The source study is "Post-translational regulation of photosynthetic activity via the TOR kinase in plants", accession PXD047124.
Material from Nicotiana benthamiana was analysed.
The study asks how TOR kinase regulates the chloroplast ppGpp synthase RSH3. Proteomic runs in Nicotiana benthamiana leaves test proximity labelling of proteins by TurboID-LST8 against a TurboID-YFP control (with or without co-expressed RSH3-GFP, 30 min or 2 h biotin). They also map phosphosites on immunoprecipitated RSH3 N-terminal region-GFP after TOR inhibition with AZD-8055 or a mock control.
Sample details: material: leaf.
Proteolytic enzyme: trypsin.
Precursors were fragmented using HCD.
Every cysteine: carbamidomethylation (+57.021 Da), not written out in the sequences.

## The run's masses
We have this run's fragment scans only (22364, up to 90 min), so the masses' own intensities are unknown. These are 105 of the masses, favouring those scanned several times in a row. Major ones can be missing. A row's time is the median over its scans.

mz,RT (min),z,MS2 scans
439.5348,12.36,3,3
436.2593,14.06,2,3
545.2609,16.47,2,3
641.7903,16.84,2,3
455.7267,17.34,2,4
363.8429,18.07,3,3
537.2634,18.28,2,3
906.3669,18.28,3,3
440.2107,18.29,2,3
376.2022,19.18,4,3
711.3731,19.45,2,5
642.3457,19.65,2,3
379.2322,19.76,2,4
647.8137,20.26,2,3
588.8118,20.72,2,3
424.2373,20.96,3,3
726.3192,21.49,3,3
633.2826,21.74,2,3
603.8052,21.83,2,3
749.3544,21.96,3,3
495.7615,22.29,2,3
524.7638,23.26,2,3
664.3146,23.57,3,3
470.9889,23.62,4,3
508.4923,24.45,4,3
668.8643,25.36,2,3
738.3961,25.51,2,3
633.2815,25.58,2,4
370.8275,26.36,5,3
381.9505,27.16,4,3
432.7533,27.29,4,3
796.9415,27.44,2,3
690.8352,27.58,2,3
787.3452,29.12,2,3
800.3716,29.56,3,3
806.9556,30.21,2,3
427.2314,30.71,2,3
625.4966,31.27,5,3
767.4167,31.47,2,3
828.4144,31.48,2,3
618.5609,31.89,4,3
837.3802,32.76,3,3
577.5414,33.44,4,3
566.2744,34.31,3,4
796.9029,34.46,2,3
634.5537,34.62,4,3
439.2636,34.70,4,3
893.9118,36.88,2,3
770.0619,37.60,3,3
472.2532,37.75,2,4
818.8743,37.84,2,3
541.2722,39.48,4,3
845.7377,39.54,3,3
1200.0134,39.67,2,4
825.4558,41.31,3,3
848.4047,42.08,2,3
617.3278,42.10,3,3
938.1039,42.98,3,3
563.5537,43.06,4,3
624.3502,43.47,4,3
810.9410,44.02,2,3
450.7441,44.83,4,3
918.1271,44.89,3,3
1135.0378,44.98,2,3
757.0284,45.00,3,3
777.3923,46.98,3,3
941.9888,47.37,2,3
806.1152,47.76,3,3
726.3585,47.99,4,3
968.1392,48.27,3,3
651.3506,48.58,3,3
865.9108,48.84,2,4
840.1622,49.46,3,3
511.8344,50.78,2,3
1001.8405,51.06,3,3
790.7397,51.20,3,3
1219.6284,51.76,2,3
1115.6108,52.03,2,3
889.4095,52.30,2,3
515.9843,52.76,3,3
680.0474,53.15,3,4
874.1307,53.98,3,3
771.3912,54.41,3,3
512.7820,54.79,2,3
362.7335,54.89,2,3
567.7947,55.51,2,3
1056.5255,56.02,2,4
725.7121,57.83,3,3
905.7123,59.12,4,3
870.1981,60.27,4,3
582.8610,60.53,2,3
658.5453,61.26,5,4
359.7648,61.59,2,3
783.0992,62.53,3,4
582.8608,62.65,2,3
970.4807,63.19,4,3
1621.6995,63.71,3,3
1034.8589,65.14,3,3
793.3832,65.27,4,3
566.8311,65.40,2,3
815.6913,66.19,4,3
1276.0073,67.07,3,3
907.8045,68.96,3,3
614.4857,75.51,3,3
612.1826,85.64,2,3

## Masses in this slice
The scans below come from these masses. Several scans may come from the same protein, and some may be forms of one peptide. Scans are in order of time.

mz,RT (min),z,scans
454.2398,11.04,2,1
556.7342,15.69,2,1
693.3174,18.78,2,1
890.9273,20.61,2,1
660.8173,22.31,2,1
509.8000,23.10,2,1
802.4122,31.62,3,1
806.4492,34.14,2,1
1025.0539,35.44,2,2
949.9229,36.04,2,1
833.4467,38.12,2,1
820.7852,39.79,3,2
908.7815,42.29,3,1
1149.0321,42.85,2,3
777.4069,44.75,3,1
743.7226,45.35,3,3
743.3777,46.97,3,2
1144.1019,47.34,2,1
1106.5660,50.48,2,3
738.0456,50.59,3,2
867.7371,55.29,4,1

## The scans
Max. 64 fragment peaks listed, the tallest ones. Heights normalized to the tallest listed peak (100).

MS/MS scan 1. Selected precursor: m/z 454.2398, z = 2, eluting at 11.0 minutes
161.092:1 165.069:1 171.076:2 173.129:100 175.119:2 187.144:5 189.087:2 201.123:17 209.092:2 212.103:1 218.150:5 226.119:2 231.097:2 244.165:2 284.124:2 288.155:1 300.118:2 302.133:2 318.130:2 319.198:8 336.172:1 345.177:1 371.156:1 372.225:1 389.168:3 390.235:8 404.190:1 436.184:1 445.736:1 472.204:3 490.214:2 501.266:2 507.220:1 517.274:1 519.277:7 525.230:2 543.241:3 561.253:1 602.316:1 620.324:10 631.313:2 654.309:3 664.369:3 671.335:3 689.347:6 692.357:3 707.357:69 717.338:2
What each peak is: 173.129 -> a2, 201.123 -> b2, 288.155 -> b3, 345.177 -> y7-H2O 2+, 472.204 -> b5-H2O, 490.214 -> b5, 543.241 -> b6-H2O, 561.253 -> b6, 602.316 -> y6-H2O, 620.324 -> y6, 689.347 -> y7-H2O, 707.357 -> y7
Sequence: SLSDSAISK (90%)

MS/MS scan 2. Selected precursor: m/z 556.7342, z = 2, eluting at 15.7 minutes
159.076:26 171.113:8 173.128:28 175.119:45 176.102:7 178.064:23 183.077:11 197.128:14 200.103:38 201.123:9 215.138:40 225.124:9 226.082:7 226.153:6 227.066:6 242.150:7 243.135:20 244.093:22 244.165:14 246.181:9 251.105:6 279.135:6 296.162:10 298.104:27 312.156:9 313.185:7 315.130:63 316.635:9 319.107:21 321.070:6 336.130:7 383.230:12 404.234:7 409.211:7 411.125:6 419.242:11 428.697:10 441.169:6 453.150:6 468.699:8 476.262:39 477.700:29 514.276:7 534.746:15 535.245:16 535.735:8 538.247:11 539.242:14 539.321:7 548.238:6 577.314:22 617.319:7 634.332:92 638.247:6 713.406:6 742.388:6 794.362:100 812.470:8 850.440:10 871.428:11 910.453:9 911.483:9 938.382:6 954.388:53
What each peak is: 159.076 -> b2, 175.119 -> y1, 319.107 -> b3, 321.070 -> internal-CC, 419.242 -> y3, 468.699 -> y8-H2O 2+, 476.262 -> y4, 477.700 -> y8 2+, 577.314 -> y5, 634.332 -> y6, 794.362 -> y7, 954.388 -> y8
Sequence: SACCGTGPFR (99%)

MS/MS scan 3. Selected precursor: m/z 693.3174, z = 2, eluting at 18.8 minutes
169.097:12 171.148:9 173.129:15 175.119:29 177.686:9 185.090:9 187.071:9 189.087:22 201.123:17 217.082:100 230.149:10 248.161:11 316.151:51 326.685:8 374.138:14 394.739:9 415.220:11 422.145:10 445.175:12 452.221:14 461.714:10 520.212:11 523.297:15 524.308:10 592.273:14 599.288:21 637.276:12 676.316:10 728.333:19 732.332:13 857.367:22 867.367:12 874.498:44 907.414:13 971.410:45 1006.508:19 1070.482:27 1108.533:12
What each peak is: 189.087 -> a2, 217.082 -> b2, 316.151 -> b3, 415.220 -> b4, 452.221 -> y4, 599.288 -> y5, 728.333 -> y6, 857.367 -> y7, 907.414 -> y8-CH4SO, 971.410 -> y8, 1070.482 -> y9
Sequence: SEVVNEEFAM(ox)SK (99%)

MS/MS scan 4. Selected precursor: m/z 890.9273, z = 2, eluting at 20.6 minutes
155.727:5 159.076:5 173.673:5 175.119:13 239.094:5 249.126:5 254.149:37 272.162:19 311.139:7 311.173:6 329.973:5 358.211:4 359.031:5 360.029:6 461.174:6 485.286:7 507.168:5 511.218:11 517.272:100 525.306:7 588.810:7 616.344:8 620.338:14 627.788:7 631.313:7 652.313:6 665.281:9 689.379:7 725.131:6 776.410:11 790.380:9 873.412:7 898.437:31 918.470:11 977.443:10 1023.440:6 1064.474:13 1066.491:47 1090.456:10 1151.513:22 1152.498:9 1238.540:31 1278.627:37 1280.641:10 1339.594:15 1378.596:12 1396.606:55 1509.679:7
What each peak is: 159.076 -> b2, 175.119 -> y1, 254.149 -> b3-H2O, 272.162 -> b3, 311.173 -> internal-NVP, 517.272 -> y5, 525.306 -> b6-H2O, 616.344 -> y6, 977.443 -> y9, 1064.474 -> y10, 1151.513 -> y11, 1238.540 -> y12, 1339.594 -> y13, 1378.596 -> y14-H2O, 1396.606 -> y14, 1509.679 -> y15
Sequence: ASLIGTSSSSCNVPGSTR (99%)

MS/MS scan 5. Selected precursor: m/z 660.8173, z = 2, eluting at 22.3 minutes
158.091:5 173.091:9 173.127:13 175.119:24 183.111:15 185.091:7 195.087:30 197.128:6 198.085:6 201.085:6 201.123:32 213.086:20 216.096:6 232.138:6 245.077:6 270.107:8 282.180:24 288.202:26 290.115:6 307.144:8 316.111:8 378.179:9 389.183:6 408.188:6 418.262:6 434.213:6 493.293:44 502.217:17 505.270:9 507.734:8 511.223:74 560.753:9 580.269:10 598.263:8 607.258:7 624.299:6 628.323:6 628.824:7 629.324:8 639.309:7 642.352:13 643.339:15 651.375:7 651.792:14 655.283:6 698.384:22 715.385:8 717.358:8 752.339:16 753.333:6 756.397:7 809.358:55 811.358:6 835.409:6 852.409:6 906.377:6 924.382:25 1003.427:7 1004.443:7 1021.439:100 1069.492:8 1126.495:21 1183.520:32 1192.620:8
What each peak is: 173.127 -> a2, 183.111 -> b2-H2O, 185.091 -> internal-PD-CO, 197.128 -> internal-VP, 201.123 -> b2, 213.086 -> internal-PD, 270.107 -> internal-PDG, 282.180 -> b3-H2O, 290.115 -> y2-NH3, 307.144 -> y2, 378.179 -> y3, 502.217 -> y10-H2O 2+, 511.223 -> y10 2+, 560.753 -> y11 2+, 598.263 -> y5, 655.283 -> y6, 752.339 -> y7, 809.358 -> y8, 906.377 -> y9-H2O, 924.382 -> y9, 1003.427 -> y10-H2O, 1021.439 -> y10
Sequence: LSVPDGPGGYACK (99%)

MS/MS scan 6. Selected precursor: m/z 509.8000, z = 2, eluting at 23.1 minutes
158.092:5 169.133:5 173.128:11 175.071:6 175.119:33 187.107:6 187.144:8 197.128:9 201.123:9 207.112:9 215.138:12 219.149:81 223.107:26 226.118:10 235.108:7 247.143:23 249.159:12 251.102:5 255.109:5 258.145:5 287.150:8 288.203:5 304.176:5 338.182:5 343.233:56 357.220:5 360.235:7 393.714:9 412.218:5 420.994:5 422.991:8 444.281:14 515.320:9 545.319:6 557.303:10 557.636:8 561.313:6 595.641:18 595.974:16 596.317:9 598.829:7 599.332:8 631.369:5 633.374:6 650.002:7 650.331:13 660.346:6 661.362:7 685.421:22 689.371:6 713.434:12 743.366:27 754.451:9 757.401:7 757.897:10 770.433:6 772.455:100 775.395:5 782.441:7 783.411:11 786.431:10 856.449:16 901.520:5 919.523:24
What each peak is: 169.133 -> internal-PV-CO, 197.128 -> internal-PV, 207.112 -> internal-FS-CO, 219.149 -> a2, 235.108 -> internal-FS, 247.143 -> b2, 249.159 -> y5-H2O 2+, 258.145 -> internal-SGL, 343.233 -> y3, 444.281 -> y4, 515.320 -> y5, 557.303 -> b6-H2O, 685.421 -> y7, 754.451 -> y8-H2O, 772.455 -> y8, 901.520 -> y9-H2O, 919.523 -> y9
Sequence: VFSGLATPVK (99%)

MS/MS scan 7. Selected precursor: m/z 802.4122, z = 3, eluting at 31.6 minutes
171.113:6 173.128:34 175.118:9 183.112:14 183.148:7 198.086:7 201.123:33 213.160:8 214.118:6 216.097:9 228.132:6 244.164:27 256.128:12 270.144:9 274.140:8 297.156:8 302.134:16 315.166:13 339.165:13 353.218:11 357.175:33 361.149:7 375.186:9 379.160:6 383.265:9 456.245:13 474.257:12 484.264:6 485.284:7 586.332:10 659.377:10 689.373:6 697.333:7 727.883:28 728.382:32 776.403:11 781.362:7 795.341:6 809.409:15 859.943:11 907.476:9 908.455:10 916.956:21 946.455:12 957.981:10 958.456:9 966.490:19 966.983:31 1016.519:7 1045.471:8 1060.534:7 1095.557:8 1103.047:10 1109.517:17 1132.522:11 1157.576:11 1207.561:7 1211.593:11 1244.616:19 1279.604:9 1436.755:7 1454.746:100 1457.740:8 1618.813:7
What each peak is: 173.128 -> a2, 183.112 -> b2-H2O, 198.086 -> internal-NT-H2O, 201.123 -> b2, 214.118 -> internal-VN, 216.097 -> internal-NT, 244.164 -> y2, 256.128 -> internal-SSV-H2O, 270.144 -> b3-H2O, 274.140 -> internal-SSV, 297.156 -> internal-VNT-H2O, 315.166 -> internal-VNT, 357.175 -> b4-H2O, 361.149 -> internal-NTY-H2O, 375.186 -> b4, 379.160 -> internal-NTY, 456.245 -> b5-H2O, 474.257 -> b5, 659.377 -> y6, 727.883 -> y13 2+, 728.382 -> y13 2+ M+1, 809.409 -> y14 2+, 859.943 -> y15 2+, 907.476 -> y8, 908.455 -> y16-NH3 2+, 916.956 -> y16 2+, 957.981 -> y17-NH3 2+, 966.490 -> y17 2+, 1103.047 -> y20 2+, 1157.576 -> y10, 1244.616 -> y11, 1436.755 -> y13-H2O, 1454.746 -> y13
Sequence: VTSSVVNTYPLSSYTFGTKEPK (99%)

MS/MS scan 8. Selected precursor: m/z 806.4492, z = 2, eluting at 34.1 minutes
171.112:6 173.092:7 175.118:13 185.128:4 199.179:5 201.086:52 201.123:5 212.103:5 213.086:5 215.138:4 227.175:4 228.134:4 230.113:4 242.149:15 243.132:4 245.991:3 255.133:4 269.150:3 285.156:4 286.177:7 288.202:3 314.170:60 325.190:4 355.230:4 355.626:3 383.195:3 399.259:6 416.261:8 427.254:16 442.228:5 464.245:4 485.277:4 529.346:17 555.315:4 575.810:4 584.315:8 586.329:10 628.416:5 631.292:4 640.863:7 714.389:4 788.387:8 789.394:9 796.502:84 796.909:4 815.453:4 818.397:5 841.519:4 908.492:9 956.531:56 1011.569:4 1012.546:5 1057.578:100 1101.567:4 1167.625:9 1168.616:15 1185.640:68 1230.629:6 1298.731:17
What each peak is: 171.112 -> internal-AV, 173.092 -> a2, 175.118 -> y1, 199.179 -> internal-IL-CO, 201.086 -> b2, 212.103 -> internal-QT-H2O, 215.138 -> internal-EI-CO, 227.175 -> internal-IL, 230.113 -> internal-QT, 242.149 -> internal-LQ, 243.132 -> internal-EI, 286.177 -> a3, 288.202 -> y2, 314.170 -> b3, 355.230 -> internal-ILQ, 399.259 -> a4, 416.261 -> y3, 427.254 -> b4, 529.346 -> y4, 555.315 -> b5, 584.315 -> y10-H2O 2+, 628.416 -> y5, 640.863 -> y11-H2O 2+, 796.502 -> y7, 956.531 -> y8, 1057.578 -> y9, 1167.625 -> y10-H2O, 1168.616 -> y10-NH3, 1185.640 -> y10, 1298.731 -> y11
Sequence: AEILQTCPAVLQLR (99%)

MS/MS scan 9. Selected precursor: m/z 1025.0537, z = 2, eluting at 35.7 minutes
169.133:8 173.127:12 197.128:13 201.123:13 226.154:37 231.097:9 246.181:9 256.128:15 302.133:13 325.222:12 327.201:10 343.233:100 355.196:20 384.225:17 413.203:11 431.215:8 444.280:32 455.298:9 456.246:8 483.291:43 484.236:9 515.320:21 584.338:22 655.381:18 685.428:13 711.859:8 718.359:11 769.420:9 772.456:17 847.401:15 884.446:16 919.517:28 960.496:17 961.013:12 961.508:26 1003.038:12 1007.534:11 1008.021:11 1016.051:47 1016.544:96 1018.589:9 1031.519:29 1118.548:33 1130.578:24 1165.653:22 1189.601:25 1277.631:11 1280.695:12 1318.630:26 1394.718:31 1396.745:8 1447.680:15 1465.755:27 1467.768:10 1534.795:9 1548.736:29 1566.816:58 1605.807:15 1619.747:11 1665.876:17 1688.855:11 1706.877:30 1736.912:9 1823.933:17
Against scan 6, this peptide measures about 1030.51 Da heavier. Recurring here: scan 6's y3, y4, y5, y7, y8 and y9. Moved by the same mass: that scan's b2 to 1277.631 (b12 here).
What each peak is: 169.133 -> internal-PV-CO, 173.127 -> internal-VT-CO, 197.128 -> internal-PV, 201.123 -> internal-VT, 226.154 -> b2, 246.181 -> y2, 256.128 -> internal-PSA, 325.222 -> y3-H2O, 343.233 -> y3, 355.196 -> internal-PSAV, 384.225 -> b4, 444.280 -> y4, 455.298 -> a5, 456.246 -> internal-PSAVT, 483.291 -> b5, 515.320 -> y5, 584.338 -> b6, 655.381 -> b7, 685.428 -> y7, 769.420 -> b8, 772.456 -> y8, 884.446 -> b9, 919.517 -> y9, 961.013 -> y19 2+, 961.508 -> y19 2+ M+1, 1016.051 -> precursor-H2O 2+, 1016.544 -> precursor-NH3 2+, 1018.589 -> y10, 1031.519 -> b10, 1130.578 -> b11, 1165.653 -> y11, 1277.631 -> b12, 1280.695 -> y12, 1394.718 -> y13, 1465.755 -> y14, 1534.795 -> b15, 1566.816 -> y15, 1605.807 -> b16, 1665.876 -> y16, 1688.855 -> b17-H2O, 1706.877 -> b17, 1736.912 -> y17, 1823.933 -> y18
Sequence: KPSAVTANDFVFSGLATPVK (99%)

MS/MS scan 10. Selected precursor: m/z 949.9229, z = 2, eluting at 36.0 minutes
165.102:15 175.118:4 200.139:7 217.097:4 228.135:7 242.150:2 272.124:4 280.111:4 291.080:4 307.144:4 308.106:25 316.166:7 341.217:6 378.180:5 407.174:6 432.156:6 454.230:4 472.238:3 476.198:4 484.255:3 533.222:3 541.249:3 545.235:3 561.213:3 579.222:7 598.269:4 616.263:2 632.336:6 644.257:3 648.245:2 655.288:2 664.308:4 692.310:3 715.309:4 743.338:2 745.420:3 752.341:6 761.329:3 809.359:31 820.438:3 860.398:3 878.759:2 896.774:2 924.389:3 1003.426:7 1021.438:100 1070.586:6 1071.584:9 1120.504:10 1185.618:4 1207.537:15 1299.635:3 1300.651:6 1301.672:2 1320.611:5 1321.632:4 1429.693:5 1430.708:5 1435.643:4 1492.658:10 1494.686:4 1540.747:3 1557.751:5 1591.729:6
Against scan 5, this peptide measures about 578.21 Da heavier. Recurring here: scan 5's y2, y3, y5, y6, y7, y8, y9 and y10.
What each peak is: 272.124 -> internal-VGD, 280.111 -> a2, 307.144 -> y2, 308.106 -> b2, 378.180 -> y3, 407.174 -> b3, 432.156 -> internal-CVGD, 541.249 -> y4, 561.213 -> b5-H2O, 579.222 -> b5, 598.269 -> y5, 655.288 -> y6, 664.308 -> a6, 692.310 -> b6, 752.341 -> y7, 761.329 -> b7-H2O, 809.359 -> y8, 860.398 -> b8-H2O, 924.389 -> y9, 1003.426 -> y10-H2O, 1021.438 -> y10, 1120.504 -> y11, 1207.537 -> y12, 1320.611 -> y13, 1435.643 -> y14, 1492.658 -> y15, 1591.729 -> y16
Sequence: FCVGDLSVPDGPGGYACK (99%)

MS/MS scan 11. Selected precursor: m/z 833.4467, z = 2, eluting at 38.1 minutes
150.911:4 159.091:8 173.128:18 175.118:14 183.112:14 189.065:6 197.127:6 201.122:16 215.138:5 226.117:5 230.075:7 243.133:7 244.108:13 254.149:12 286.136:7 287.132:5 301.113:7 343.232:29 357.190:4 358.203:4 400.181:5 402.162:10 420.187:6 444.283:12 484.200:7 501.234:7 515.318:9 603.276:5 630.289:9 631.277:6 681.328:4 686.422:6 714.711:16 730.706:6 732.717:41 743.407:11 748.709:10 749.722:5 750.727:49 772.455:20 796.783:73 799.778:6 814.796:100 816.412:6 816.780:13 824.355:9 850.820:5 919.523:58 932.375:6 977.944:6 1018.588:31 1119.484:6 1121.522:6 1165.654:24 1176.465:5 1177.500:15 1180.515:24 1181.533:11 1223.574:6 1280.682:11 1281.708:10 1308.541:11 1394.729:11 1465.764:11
Compared with scan 9, the neutral mass is about 383.21 Da lighter. The peaks in common include that scan's y5, y8, y9, y10, y11, y12, y13 and y14. Moved by the same mass: that scan's b6 to 201.122 (b2 here), b9 to 501.234 (b5 here).
What each peak is: 173.128 -> a2, 183.112 -> b2-H2O, 201.122 -> b2, 254.149 -> b3-H2O, 287.132 -> internal-TAN, 301.113 -> internal-AND, 343.232 -> y3, 402.162 -> internal-TAND, 444.283 -> y4, 484.200 -> b5-NH3, 501.234 -> b5, 515.318 -> y5, 630.289 -> b6-H2O, 631.277 -> b6-NH3, 772.455 -> y8, 919.523 -> y9, 1018.588 -> y10, 1165.654 -> y11, 1280.682 -> y12, 1394.729 -> y13, 1465.764 -> y14
Sequence: VTANDFVFSGLATPVK (99%)

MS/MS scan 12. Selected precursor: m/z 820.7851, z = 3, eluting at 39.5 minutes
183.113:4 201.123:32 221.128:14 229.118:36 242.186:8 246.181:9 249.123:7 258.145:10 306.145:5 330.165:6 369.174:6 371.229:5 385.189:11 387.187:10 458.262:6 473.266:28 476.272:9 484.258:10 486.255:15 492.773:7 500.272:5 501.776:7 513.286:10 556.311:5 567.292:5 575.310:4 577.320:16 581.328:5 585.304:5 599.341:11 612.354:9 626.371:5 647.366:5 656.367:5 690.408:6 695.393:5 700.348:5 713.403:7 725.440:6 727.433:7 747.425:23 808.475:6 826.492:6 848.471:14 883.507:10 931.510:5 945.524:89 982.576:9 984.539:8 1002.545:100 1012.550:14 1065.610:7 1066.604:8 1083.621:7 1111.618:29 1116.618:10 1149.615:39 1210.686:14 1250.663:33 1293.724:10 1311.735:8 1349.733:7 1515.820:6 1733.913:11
What each peak is: 201.123 -> a2, 221.128 -> internal-TF-CO, 229.118 -> b2, 242.186 -> internal-LK, 246.181 -> y2, 249.123 -> internal-TF, 258.145 -> internal-TGV, 306.145 -> internal-TFG, 330.165 -> b3, 369.174 -> b4-H2O, 371.229 -> internal-TGVL, 385.189 -> internal-PGMV, 387.187 -> b4, 458.262 -> y4-H2O, 473.266 -> y9 2+, 476.272 -> y4, 484.258 -> internal-PGMVV, 486.255 -> b5, 492.773 -> y10-H2O 2+, 501.776 -> y10 2+, 556.311 -> b11 2+, 575.310 -> y11 2+, 577.320 -> y5, 581.328 -> b6-H2O, 585.304 -> internal-PGMVVT, 599.341 -> b6, 647.366 -> b13-H2O 2+, 656.367 -> b13 2+, 690.408 -> y6, 727.433 -> b7, 747.425 -> y7, 848.471 -> y8, 931.510 -> y18 2+, 945.524 -> y9, 984.539 -> y10-H2O, 1002.545 -> y10, 1012.550 -> b10, 1083.621 -> a11, 1111.618 -> b11, 1116.618 -> y22 2+, 1149.615 -> y11, 1210.686 -> b12, 1250.663 -> y12, 1293.724 -> b13-H2O, 1311.735 -> b13, 1349.733 -> y13, 1515.820 -> b15, 1733.913 -> y17
Sequence: VETGVLKPGMVVTFGPTGLTTEVK (99%)

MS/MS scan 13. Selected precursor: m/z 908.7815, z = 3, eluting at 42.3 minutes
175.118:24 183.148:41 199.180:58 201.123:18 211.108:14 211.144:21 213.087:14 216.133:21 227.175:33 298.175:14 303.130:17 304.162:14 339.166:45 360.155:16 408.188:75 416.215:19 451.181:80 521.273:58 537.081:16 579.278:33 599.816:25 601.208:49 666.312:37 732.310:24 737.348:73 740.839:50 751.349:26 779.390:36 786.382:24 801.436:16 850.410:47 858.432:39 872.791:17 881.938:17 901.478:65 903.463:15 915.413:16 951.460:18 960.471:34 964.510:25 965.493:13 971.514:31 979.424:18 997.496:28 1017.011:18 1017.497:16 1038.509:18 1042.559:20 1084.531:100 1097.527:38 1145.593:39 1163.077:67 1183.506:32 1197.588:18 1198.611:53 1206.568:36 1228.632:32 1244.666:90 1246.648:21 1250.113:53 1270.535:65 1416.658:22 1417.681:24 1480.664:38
What each peak is: -
Sequence: unassigned

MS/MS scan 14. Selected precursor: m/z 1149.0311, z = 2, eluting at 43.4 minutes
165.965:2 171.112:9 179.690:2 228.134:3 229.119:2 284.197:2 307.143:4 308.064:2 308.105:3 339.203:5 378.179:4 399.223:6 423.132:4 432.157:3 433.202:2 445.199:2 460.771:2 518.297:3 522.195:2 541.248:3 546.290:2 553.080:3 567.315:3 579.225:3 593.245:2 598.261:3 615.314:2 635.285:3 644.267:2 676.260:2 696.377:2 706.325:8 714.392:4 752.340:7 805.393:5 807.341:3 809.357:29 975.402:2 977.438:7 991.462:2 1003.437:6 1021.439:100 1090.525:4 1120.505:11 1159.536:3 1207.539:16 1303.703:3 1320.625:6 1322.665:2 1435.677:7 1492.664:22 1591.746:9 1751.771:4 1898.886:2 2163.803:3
Relative to scan 10, this peptide measures about 398.22 Da heavier. The peaks in common include that scan's y7, y8, y10, y11, y12, y13, y15 and y16. Moved by the same mass: that scan's b2 to 706.325 (b6 here), b3 to 805.393 (b7 here), b5 to 977.438 (b9 here), b6 to 1090.525 (b10 here).
What each peak is: 171.112 -> b2, 229.119 -> internal-LD, 284.197 -> b3, 307.143 -> y2, 308.105 -> internal-FC, 378.179 -> y3, 399.223 -> b4, 423.132 -> internal-DFC, 432.157 -> internal-CVGD, 518.297 -> a5, 541.248 -> y4, 546.290 -> b5, 598.261 -> y5, 706.325 -> b6, 752.340 -> y7, 805.393 -> b7, 809.357 -> y8, 977.438 -> b9, 1003.437 -> y10-H2O, 1021.439 -> y10, 1090.525 -> b10, 1120.505 -> y11, 1159.536 -> b11-H2O, 1207.539 -> y12, 1320.625 -> y13, 1492.664 -> y15, 1591.746 -> y16, 1751.771 -> y17
Sequence: AVLDFCVGDLSVPDGPGGYACK (99%)

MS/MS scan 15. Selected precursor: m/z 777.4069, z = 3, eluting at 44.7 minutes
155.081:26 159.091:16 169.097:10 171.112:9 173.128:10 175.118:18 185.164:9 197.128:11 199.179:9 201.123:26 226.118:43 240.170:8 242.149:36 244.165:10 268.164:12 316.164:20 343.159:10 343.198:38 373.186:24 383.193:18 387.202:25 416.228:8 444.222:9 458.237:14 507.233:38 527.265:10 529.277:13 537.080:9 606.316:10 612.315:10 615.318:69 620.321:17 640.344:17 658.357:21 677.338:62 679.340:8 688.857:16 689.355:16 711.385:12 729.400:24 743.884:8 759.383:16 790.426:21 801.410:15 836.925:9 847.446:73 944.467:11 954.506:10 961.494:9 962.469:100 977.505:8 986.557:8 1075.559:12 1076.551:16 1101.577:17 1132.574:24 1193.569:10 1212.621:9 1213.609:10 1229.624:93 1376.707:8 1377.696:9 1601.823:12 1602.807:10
What each peak is: 155.081 -> internal-PG, 169.097 -> internal-PA, 171.112 -> internal-AV, 173.128 -> internal-VT-CO, 175.118 -> y1, 201.123 -> internal-VT, 226.118 -> internal-PQ, 242.149 -> b3, 268.164 -> internal-PGL, 316.164 -> internal-PAF, 343.198 -> b4, 373.186 -> internal-PQF, 387.202 -> y7-H2O 2+, 444.222 -> y4-CH4SO, 527.265 -> internal-PQFPG, 529.277 -> y10-H2O 2+, 606.316 -> y12-H2O 2+, 612.315 -> internal-PAFAPQ, 615.318 -> y12 2+, 640.344 -> b7-H2O, 658.357 -> b7, 688.857 -> y13 2+, 689.355 -> y13 2+ M+1, 711.385 -> b8-H2O, 729.400 -> b8, 743.884 -> y14-H2O 2+, 801.410 -> y15 2+, 836.925 -> y16 2+, 944.467 -> y9-H2O, 954.506 -> b10, 962.469 -> y9, 1075.559 -> y10, 1101.577 -> b11, 1132.574 -> y11, 1212.621 -> y12-NH3, 1229.624 -> y12, 1376.707 -> y13, 1601.823 -> y15
Sequence: AAVTPAFAPQFPGLNGLGIS(fo)M(ox)AR (35%); else other (65%)

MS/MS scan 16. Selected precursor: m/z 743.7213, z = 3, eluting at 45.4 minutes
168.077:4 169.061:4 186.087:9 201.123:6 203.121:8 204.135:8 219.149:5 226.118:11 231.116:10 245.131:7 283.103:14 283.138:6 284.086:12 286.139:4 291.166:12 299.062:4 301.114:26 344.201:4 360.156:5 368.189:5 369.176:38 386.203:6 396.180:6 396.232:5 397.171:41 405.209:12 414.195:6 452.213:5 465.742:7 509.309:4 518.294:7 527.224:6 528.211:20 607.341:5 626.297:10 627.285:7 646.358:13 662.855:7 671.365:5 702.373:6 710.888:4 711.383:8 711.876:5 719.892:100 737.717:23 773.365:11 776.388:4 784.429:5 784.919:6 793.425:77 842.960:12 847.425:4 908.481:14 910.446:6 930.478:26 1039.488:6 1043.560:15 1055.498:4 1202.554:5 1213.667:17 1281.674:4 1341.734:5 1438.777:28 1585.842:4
What each peak is: 168.077 -> b2-H2O, 169.061 -> b2-NH3, 186.087 -> b2, 203.121 -> internal-MV-CO, 204.135 -> y2, 226.118 -> internal-PQ, 231.116 -> internal-MV, 245.131 -> internal-IM, 283.103 -> b3-H2O, 283.138 -> internal-PQG, 284.086 -> b3-NH3, 286.139 -> internal-GDI, 291.166 -> y3, 301.114 -> b3, 344.201 -> internal-IMV, 360.156 -> internal-DIM, 386.203 -> a4, 397.171 -> b4-NH3, 405.209 -> y4, 414.195 -> b4, 465.742 -> y8 2+, 509.309 -> internal-PQGLL, 518.294 -> y5, 527.224 -> b5-H2O, 528.211 -> b5-NH3, 607.341 -> y11 2+, 626.297 -> b6-H2O, 627.285 -> b6-NH3, 662.855 -> y12-NH3 2+, 671.365 -> y12 2+, 710.888 -> y13-H2O 2+, 711.383 -> y13-NH3 2+, 719.892 -> y13 2+, 737.717 -> precursor-H2O 3+, 773.365 -> b7-H2O, 776.388 -> y7-NH3, 784.429 -> y14-H2O 2+, 784.919 -> y14-NH3 2+, 793.425 -> y7, 842.960 -> y15 2+, 847.425 -> b15-H2O 2+, 908.481 -> y16 2+, 930.478 -> y8, 1043.560 -> y9, 1055.498 -> b10-H2O, 1213.667 -> y11, 1281.674 -> b12-H2O, 1341.734 -> y12, 1438.777 -> y13, 1585.842 -> y14
Sequence: QGDIMVFPQGLLHFQINSGK (99%)

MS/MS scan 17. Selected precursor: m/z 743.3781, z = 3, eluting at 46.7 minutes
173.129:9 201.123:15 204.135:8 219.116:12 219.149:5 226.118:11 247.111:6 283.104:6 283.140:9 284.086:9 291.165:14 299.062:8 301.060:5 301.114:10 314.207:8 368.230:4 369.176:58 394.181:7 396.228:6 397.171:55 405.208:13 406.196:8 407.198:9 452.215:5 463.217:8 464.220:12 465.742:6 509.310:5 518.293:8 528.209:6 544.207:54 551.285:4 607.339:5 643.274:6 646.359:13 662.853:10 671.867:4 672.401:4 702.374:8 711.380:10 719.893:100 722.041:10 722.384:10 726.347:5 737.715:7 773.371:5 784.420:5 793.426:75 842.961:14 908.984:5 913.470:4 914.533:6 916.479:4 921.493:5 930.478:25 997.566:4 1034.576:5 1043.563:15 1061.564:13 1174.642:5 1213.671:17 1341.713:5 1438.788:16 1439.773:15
Relative to scan 16, the neutral mass is about 1.03 Da lighter. The peaks in common include that scan's y8 2+, y9, y11, y11 2+, y12, y13, y13 2+ and y15 2+.
What each peak is: 204.135 -> y2, 219.116 -> internal-M(ox)V-CO, 226.118 -> internal-PQ, 247.111 -> internal-M(ox)V, 283.140 -> internal-PQG, 284.086 -> b3, 291.165 -> y3, 369.176 -> a4, 394.181 -> internal-M(ox)VF, 397.171 -> b4, 405.208 -> y4, 465.742 -> y8 2+, 509.310 -> internal-PQGLL, 518.293 -> y5, 544.207 -> b5, 607.339 -> y11 2+, 643.274 -> b6, 646.359 -> y6, 662.853 -> y12-NH3 2+, 711.380 -> y13-NH3 2+, 719.893 -> y13 2+, 722.041 -> precursor-CH4SO 3+, 726.347 -> b7-CH4SO, 784.420 -> y14-H2O 2+, 793.426 -> y7, 842.961 -> y15 2+, 916.479 -> y16 2+, 930.478 -> y8, 1043.563 -> y9, 1213.671 -> y11, 1341.713 -> y12, 1438.788 -> y13
Sequence: (pyro)-QGDIM(ox)VFPQGLLHFQINSGK (99%)

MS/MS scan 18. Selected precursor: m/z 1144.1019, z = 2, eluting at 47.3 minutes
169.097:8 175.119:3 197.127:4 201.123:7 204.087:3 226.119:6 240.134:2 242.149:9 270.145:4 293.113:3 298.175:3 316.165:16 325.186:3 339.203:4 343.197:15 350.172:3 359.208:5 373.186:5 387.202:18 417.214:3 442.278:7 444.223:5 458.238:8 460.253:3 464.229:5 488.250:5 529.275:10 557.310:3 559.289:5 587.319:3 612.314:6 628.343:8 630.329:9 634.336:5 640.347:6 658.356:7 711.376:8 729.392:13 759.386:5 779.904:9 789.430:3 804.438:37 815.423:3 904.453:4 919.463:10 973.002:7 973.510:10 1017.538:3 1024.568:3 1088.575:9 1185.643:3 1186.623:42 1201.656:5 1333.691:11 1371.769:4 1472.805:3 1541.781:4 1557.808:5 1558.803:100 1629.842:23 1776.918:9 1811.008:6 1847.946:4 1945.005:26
What each peak is: 169.097 -> internal-PA, 175.119 -> y1, 201.123 -> internal-VT, 226.119 -> internal-PQ, 242.149 -> b3, 270.145 -> internal-TPA, 298.175 -> internal-VTP, 316.165 -> internal-PAF, 325.186 -> b4-H2O, 343.197 -> b4, 373.186 -> internal-PQF, 387.202 -> internal-PAFA, 417.214 -> internal-TPAF, 444.223 -> internal-FAPQ, 464.229 -> y4, 612.314 -> internal-PAFAPQ, 634.336 -> y6, 640.347 -> b7-H2O, 658.356 -> b7, 711.376 -> b8-H2O, 729.392 -> b8, 779.904 -> y15 2+, 804.438 -> y8, 815.423 -> y16 2+, 919.463 -> y9, 973.002 -> y19 2+, 973.510 -> y19 2+ M+1, 1186.623 -> y12, 1333.691 -> y13, 1541.781 -> y15-NH3, 1558.803 -> y15, 1629.842 -> y16, 1776.918 -> y17, 1847.946 -> y18, 1945.005 -> y19
Sequence: AAVTPAFAPQFPGLN(deam)GLGISMAR (99%)

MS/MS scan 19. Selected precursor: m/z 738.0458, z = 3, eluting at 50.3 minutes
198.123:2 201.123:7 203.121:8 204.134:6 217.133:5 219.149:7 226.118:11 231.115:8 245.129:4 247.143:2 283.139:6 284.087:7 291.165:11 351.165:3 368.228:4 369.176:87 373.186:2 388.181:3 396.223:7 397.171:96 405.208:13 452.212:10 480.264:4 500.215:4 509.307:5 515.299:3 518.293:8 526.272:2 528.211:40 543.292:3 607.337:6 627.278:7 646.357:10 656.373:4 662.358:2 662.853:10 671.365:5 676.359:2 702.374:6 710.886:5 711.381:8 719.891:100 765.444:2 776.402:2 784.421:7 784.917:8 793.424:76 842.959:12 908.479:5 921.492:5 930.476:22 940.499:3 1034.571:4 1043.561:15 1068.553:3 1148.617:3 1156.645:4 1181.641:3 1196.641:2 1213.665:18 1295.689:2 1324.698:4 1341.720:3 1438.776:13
Against scan 17, this peptide measures about 16.00 Da lighter. The peaks in common include that scan's y8, y9, y11, y11 2+, y12, y13, y13 2+ and y15 2+. Moved by the same mass, divided by the ion's charge: scan 17's b5 to 528.211, b6 to 627.278, y16 2+ to 908.479.
What each peak is: 198.123 -> internal-PQ-CO, 203.121 -> internal-MV-CO, 204.134 -> y2, 219.149 -> internal-VF-CO, 226.118 -> internal-PQ, 231.115 -> internal-MV, 245.129 -> internal-IM, 247.143 -> internal-VF, 283.139 -> internal-PQG, 284.087 -> b3, 291.165 -> y3, 369.176 -> a4, 373.186 -> internal-FPQ, 388.181 -> y4-NH3, 396.223 -> internal-PQGL, 397.171 -> b4, 405.208 -> y4, 500.215 -> a5, 509.307 -> internal-PQGLL, 518.293 -> y5, 526.272 -> internal-LHFQ, 528.211 -> b5, 607.337 -> y11 2+, 627.278 -> b6, 662.358 -> y12-H2O 2+, 662.853 -> y12-NH3 2+, 671.365 -> y12 2+, 710.886 -> y13-H2O 2+, 711.381 -> y13-NH3 2+, 719.891 -> y13 2+, 784.421 -> y14-H2O 2+, 784.917 -> y14-NH3 2+, 793.424 -> y7, 842.959 -> y15 2+, 908.479 -> y16 2+, 930.476 -> y8, 1043.561 -> y9, 1156.645 -> y10, 1196.641 -> y11-NH3, 1213.665 -> y11, 1324.698 -> y12-NH3, 1341.720 -> y12, 1438.776 -> y13
Sequence: (pyro)-QGDIMVFPQGLLHFQINSGK (99%)

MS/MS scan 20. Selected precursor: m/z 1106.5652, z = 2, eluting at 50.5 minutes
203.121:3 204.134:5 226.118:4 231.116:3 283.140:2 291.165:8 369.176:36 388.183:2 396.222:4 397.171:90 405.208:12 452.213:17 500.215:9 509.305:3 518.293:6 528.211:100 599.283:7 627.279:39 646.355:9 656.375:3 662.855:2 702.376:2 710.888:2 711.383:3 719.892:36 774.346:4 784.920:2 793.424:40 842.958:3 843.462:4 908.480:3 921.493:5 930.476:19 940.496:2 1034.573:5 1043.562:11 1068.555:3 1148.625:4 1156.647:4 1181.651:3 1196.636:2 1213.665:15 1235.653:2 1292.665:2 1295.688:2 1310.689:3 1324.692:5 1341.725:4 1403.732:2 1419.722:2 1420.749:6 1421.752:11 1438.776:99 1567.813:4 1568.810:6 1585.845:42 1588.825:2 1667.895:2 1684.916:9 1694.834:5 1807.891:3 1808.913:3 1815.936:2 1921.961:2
Same neutral mass as scan 19, in a different charge state and at about the same time. The peaks in common include scan 19's y9, y10, y11, y12, y13, y13 2+, y15 2+ and y16 2+.
What each peak is: 203.121 -> internal-MV-CO, 204.134 -> y2, 226.118 -> internal-PQ, 231.116 -> internal-MV, 283.140 -> internal-PQG, 291.165 -> y3, 369.176 -> a4, 388.183 -> y4-NH3, 396.222 -> internal-PQGL, 397.171 -> b4, 405.208 -> y4, 500.215 -> a5, 509.305 -> internal-PQGLL, 518.293 -> y5, 528.211 -> b5, 599.283 -> a6, 627.279 -> b6, 646.355 -> y6, 662.855 -> y12-NH3 2+, 710.888 -> y13-H2O 2+, 711.383 -> y13-NH3 2+, 719.892 -> y13 2+, 774.346 -> b7, 784.920 -> y14-NH3 2+, 793.424 -> y7, 842.958 -> y15 2+, 843.462 -> y15 2+ M+1, 908.480 -> y16 2+, 930.476 -> y8, 1043.562 -> y9, 1156.647 -> y10, 1196.636 -> y11-NH3, 1213.665 -> y11, 1324.692 -> y12-NH3, 1341.725 -> y12, 1421.752 -> y13-NH3, 1438.776 -> y13, 1568.810 -> y14-NH3, 1585.845 -> y14, 1667.895 -> y15-NH3, 1684.916 -> y15, 1694.834 -> b15, 1921.961 -> b17
Sequence: (pyro)-QGDIMVFPQGLLHFQINSGK (99%)

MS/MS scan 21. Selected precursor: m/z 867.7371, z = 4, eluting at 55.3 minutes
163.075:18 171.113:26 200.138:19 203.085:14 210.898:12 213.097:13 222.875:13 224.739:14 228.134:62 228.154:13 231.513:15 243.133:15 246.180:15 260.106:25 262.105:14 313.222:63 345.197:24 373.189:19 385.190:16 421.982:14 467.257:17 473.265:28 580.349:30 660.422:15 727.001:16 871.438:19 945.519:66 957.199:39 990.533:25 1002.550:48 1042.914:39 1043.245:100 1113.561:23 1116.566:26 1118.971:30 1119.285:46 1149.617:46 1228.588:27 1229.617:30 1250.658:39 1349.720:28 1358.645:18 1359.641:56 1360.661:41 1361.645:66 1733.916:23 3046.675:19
What each peak is: 171.113 -> b2, 200.138 -> a3, 228.134 -> b3, 246.180 -> y2, 385.190 -> internal-PGMV, 473.265 -> y9 2+, 580.349 -> b7-H2O, 945.519 -> y9, 957.199 -> y28 3+, 1002.550 -> y10, 1042.914 -> y31 3+, 1043.245 -> y31 3+ M+1, 1149.617 -> y11, 1250.658 -> y12, 1349.720 -> y13, 1733.916 -> y17
Sequence: IGGIGTVPVGRVETGVLKPGMVVTFGPTGLTTEVK picked at isotope +1 (30%); else IGGIGTVPVGR(cit)VETGVLKPGMVVTFGPTGLTTEVK (10%); else other (60%)
Deamidation and a 13C precursor both add about 1 Da.

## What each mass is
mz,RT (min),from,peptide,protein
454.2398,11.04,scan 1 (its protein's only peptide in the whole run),SLSDSAISK,Uncharacterized protein LOC104235679 (A0A1U7XAA7) (rests on one peptide)
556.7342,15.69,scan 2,SACCGTGPFR,GDSL esterase/lipase 2 (A0A1S3XYZ9)
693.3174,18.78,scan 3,SEVVNEEFAM(ox)SK,alpha-glucosidase (A0A1S3XBY8)
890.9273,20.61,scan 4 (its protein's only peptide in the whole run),ASLIGTSSSSCNVPGSTR,Uncharacterized protein LOC104233482 (A0A1U7X671) (rests on one peptide)
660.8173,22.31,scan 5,LSVPDGPGGYACK,Germin-like protein (A0A1U7WYB1)
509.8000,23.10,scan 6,VFSGLATPVK,Germin-like protein (A0A1U7WYB1)
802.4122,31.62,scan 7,VTSSVVNTYPLSSYTFGTKEPK,Pre-mRNA cleavage factor Im 25 kDa subunit (A0A1U7Y9Y6)
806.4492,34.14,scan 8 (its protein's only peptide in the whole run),AEILQTCPAVLQLR,Osmotin-like protein (A0A1U7YF81) (rests on one peptide)
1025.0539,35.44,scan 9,KPSAVTANDFVFSGLATPVK,Germin-like protein (A0A1U7WYB1)
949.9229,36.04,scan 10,FCVGDLSVPDGPGGYACK,Germin-like protein (A0A1U7WYB1)
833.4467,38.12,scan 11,VTANDFVFSGLATPVK,Germin-like protein (A0A1U7WYB1)
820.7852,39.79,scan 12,VETGVLKPGMVVTFGPTGLTTEVK,Elongation factor 1-alpha (P43643)
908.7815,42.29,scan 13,unassigned,-
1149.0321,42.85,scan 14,AVLDFCVGDLSVPDGPGGYACK,Germin-like protein (A0A1U7WYB1)
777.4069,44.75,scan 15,AAVTPAFAPQFPGLNGLGIS(fo)M(ox)AR (only a guess),"Germin-like protein (A0A1U7WYB1), if the peptide is right"
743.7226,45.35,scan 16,QGDIMVFPQGLLHFQINSGK,Germin-like protein (A0A1U7WYB1)
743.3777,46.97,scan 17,(pyro)-QGDIM(ox)VFPQGLLHFQINSGK,Germin-like protein (A0A1U7WYB1)
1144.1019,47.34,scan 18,AAVTPAFAPQFPGLN(deam)GLGISMAR,Germin-like protein (A0A1U7WYB1)
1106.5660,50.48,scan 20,(pyro)-QGDIMVFPQGLLHFQINSGK,Germin-like protein (A0A1U7WYB1)
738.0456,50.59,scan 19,(pyro)-QGDIMVFPQGLLHFQINSGK,Germin-like protein (A0A1U7WYB1)
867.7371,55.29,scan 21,IGGIGTVPVGRVETGVLKPGMVVTFGPTGLTTEVK picked at isotope +1 (only a guess),"Elongation factor 1-alpha (P43643), if the peptide is right"

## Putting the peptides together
- Scans 5, 6, 9, 10, 11, 14, 16, 17, 18, 19 and 20: 8 peptides of Germin-like protein (LOC104233238, A0A1U7WYB1, Nicotiana sylvestris). These scans cover residues 19-60, 67-89 and 136-155 of its 210 residues. Scan 15 may belong here too.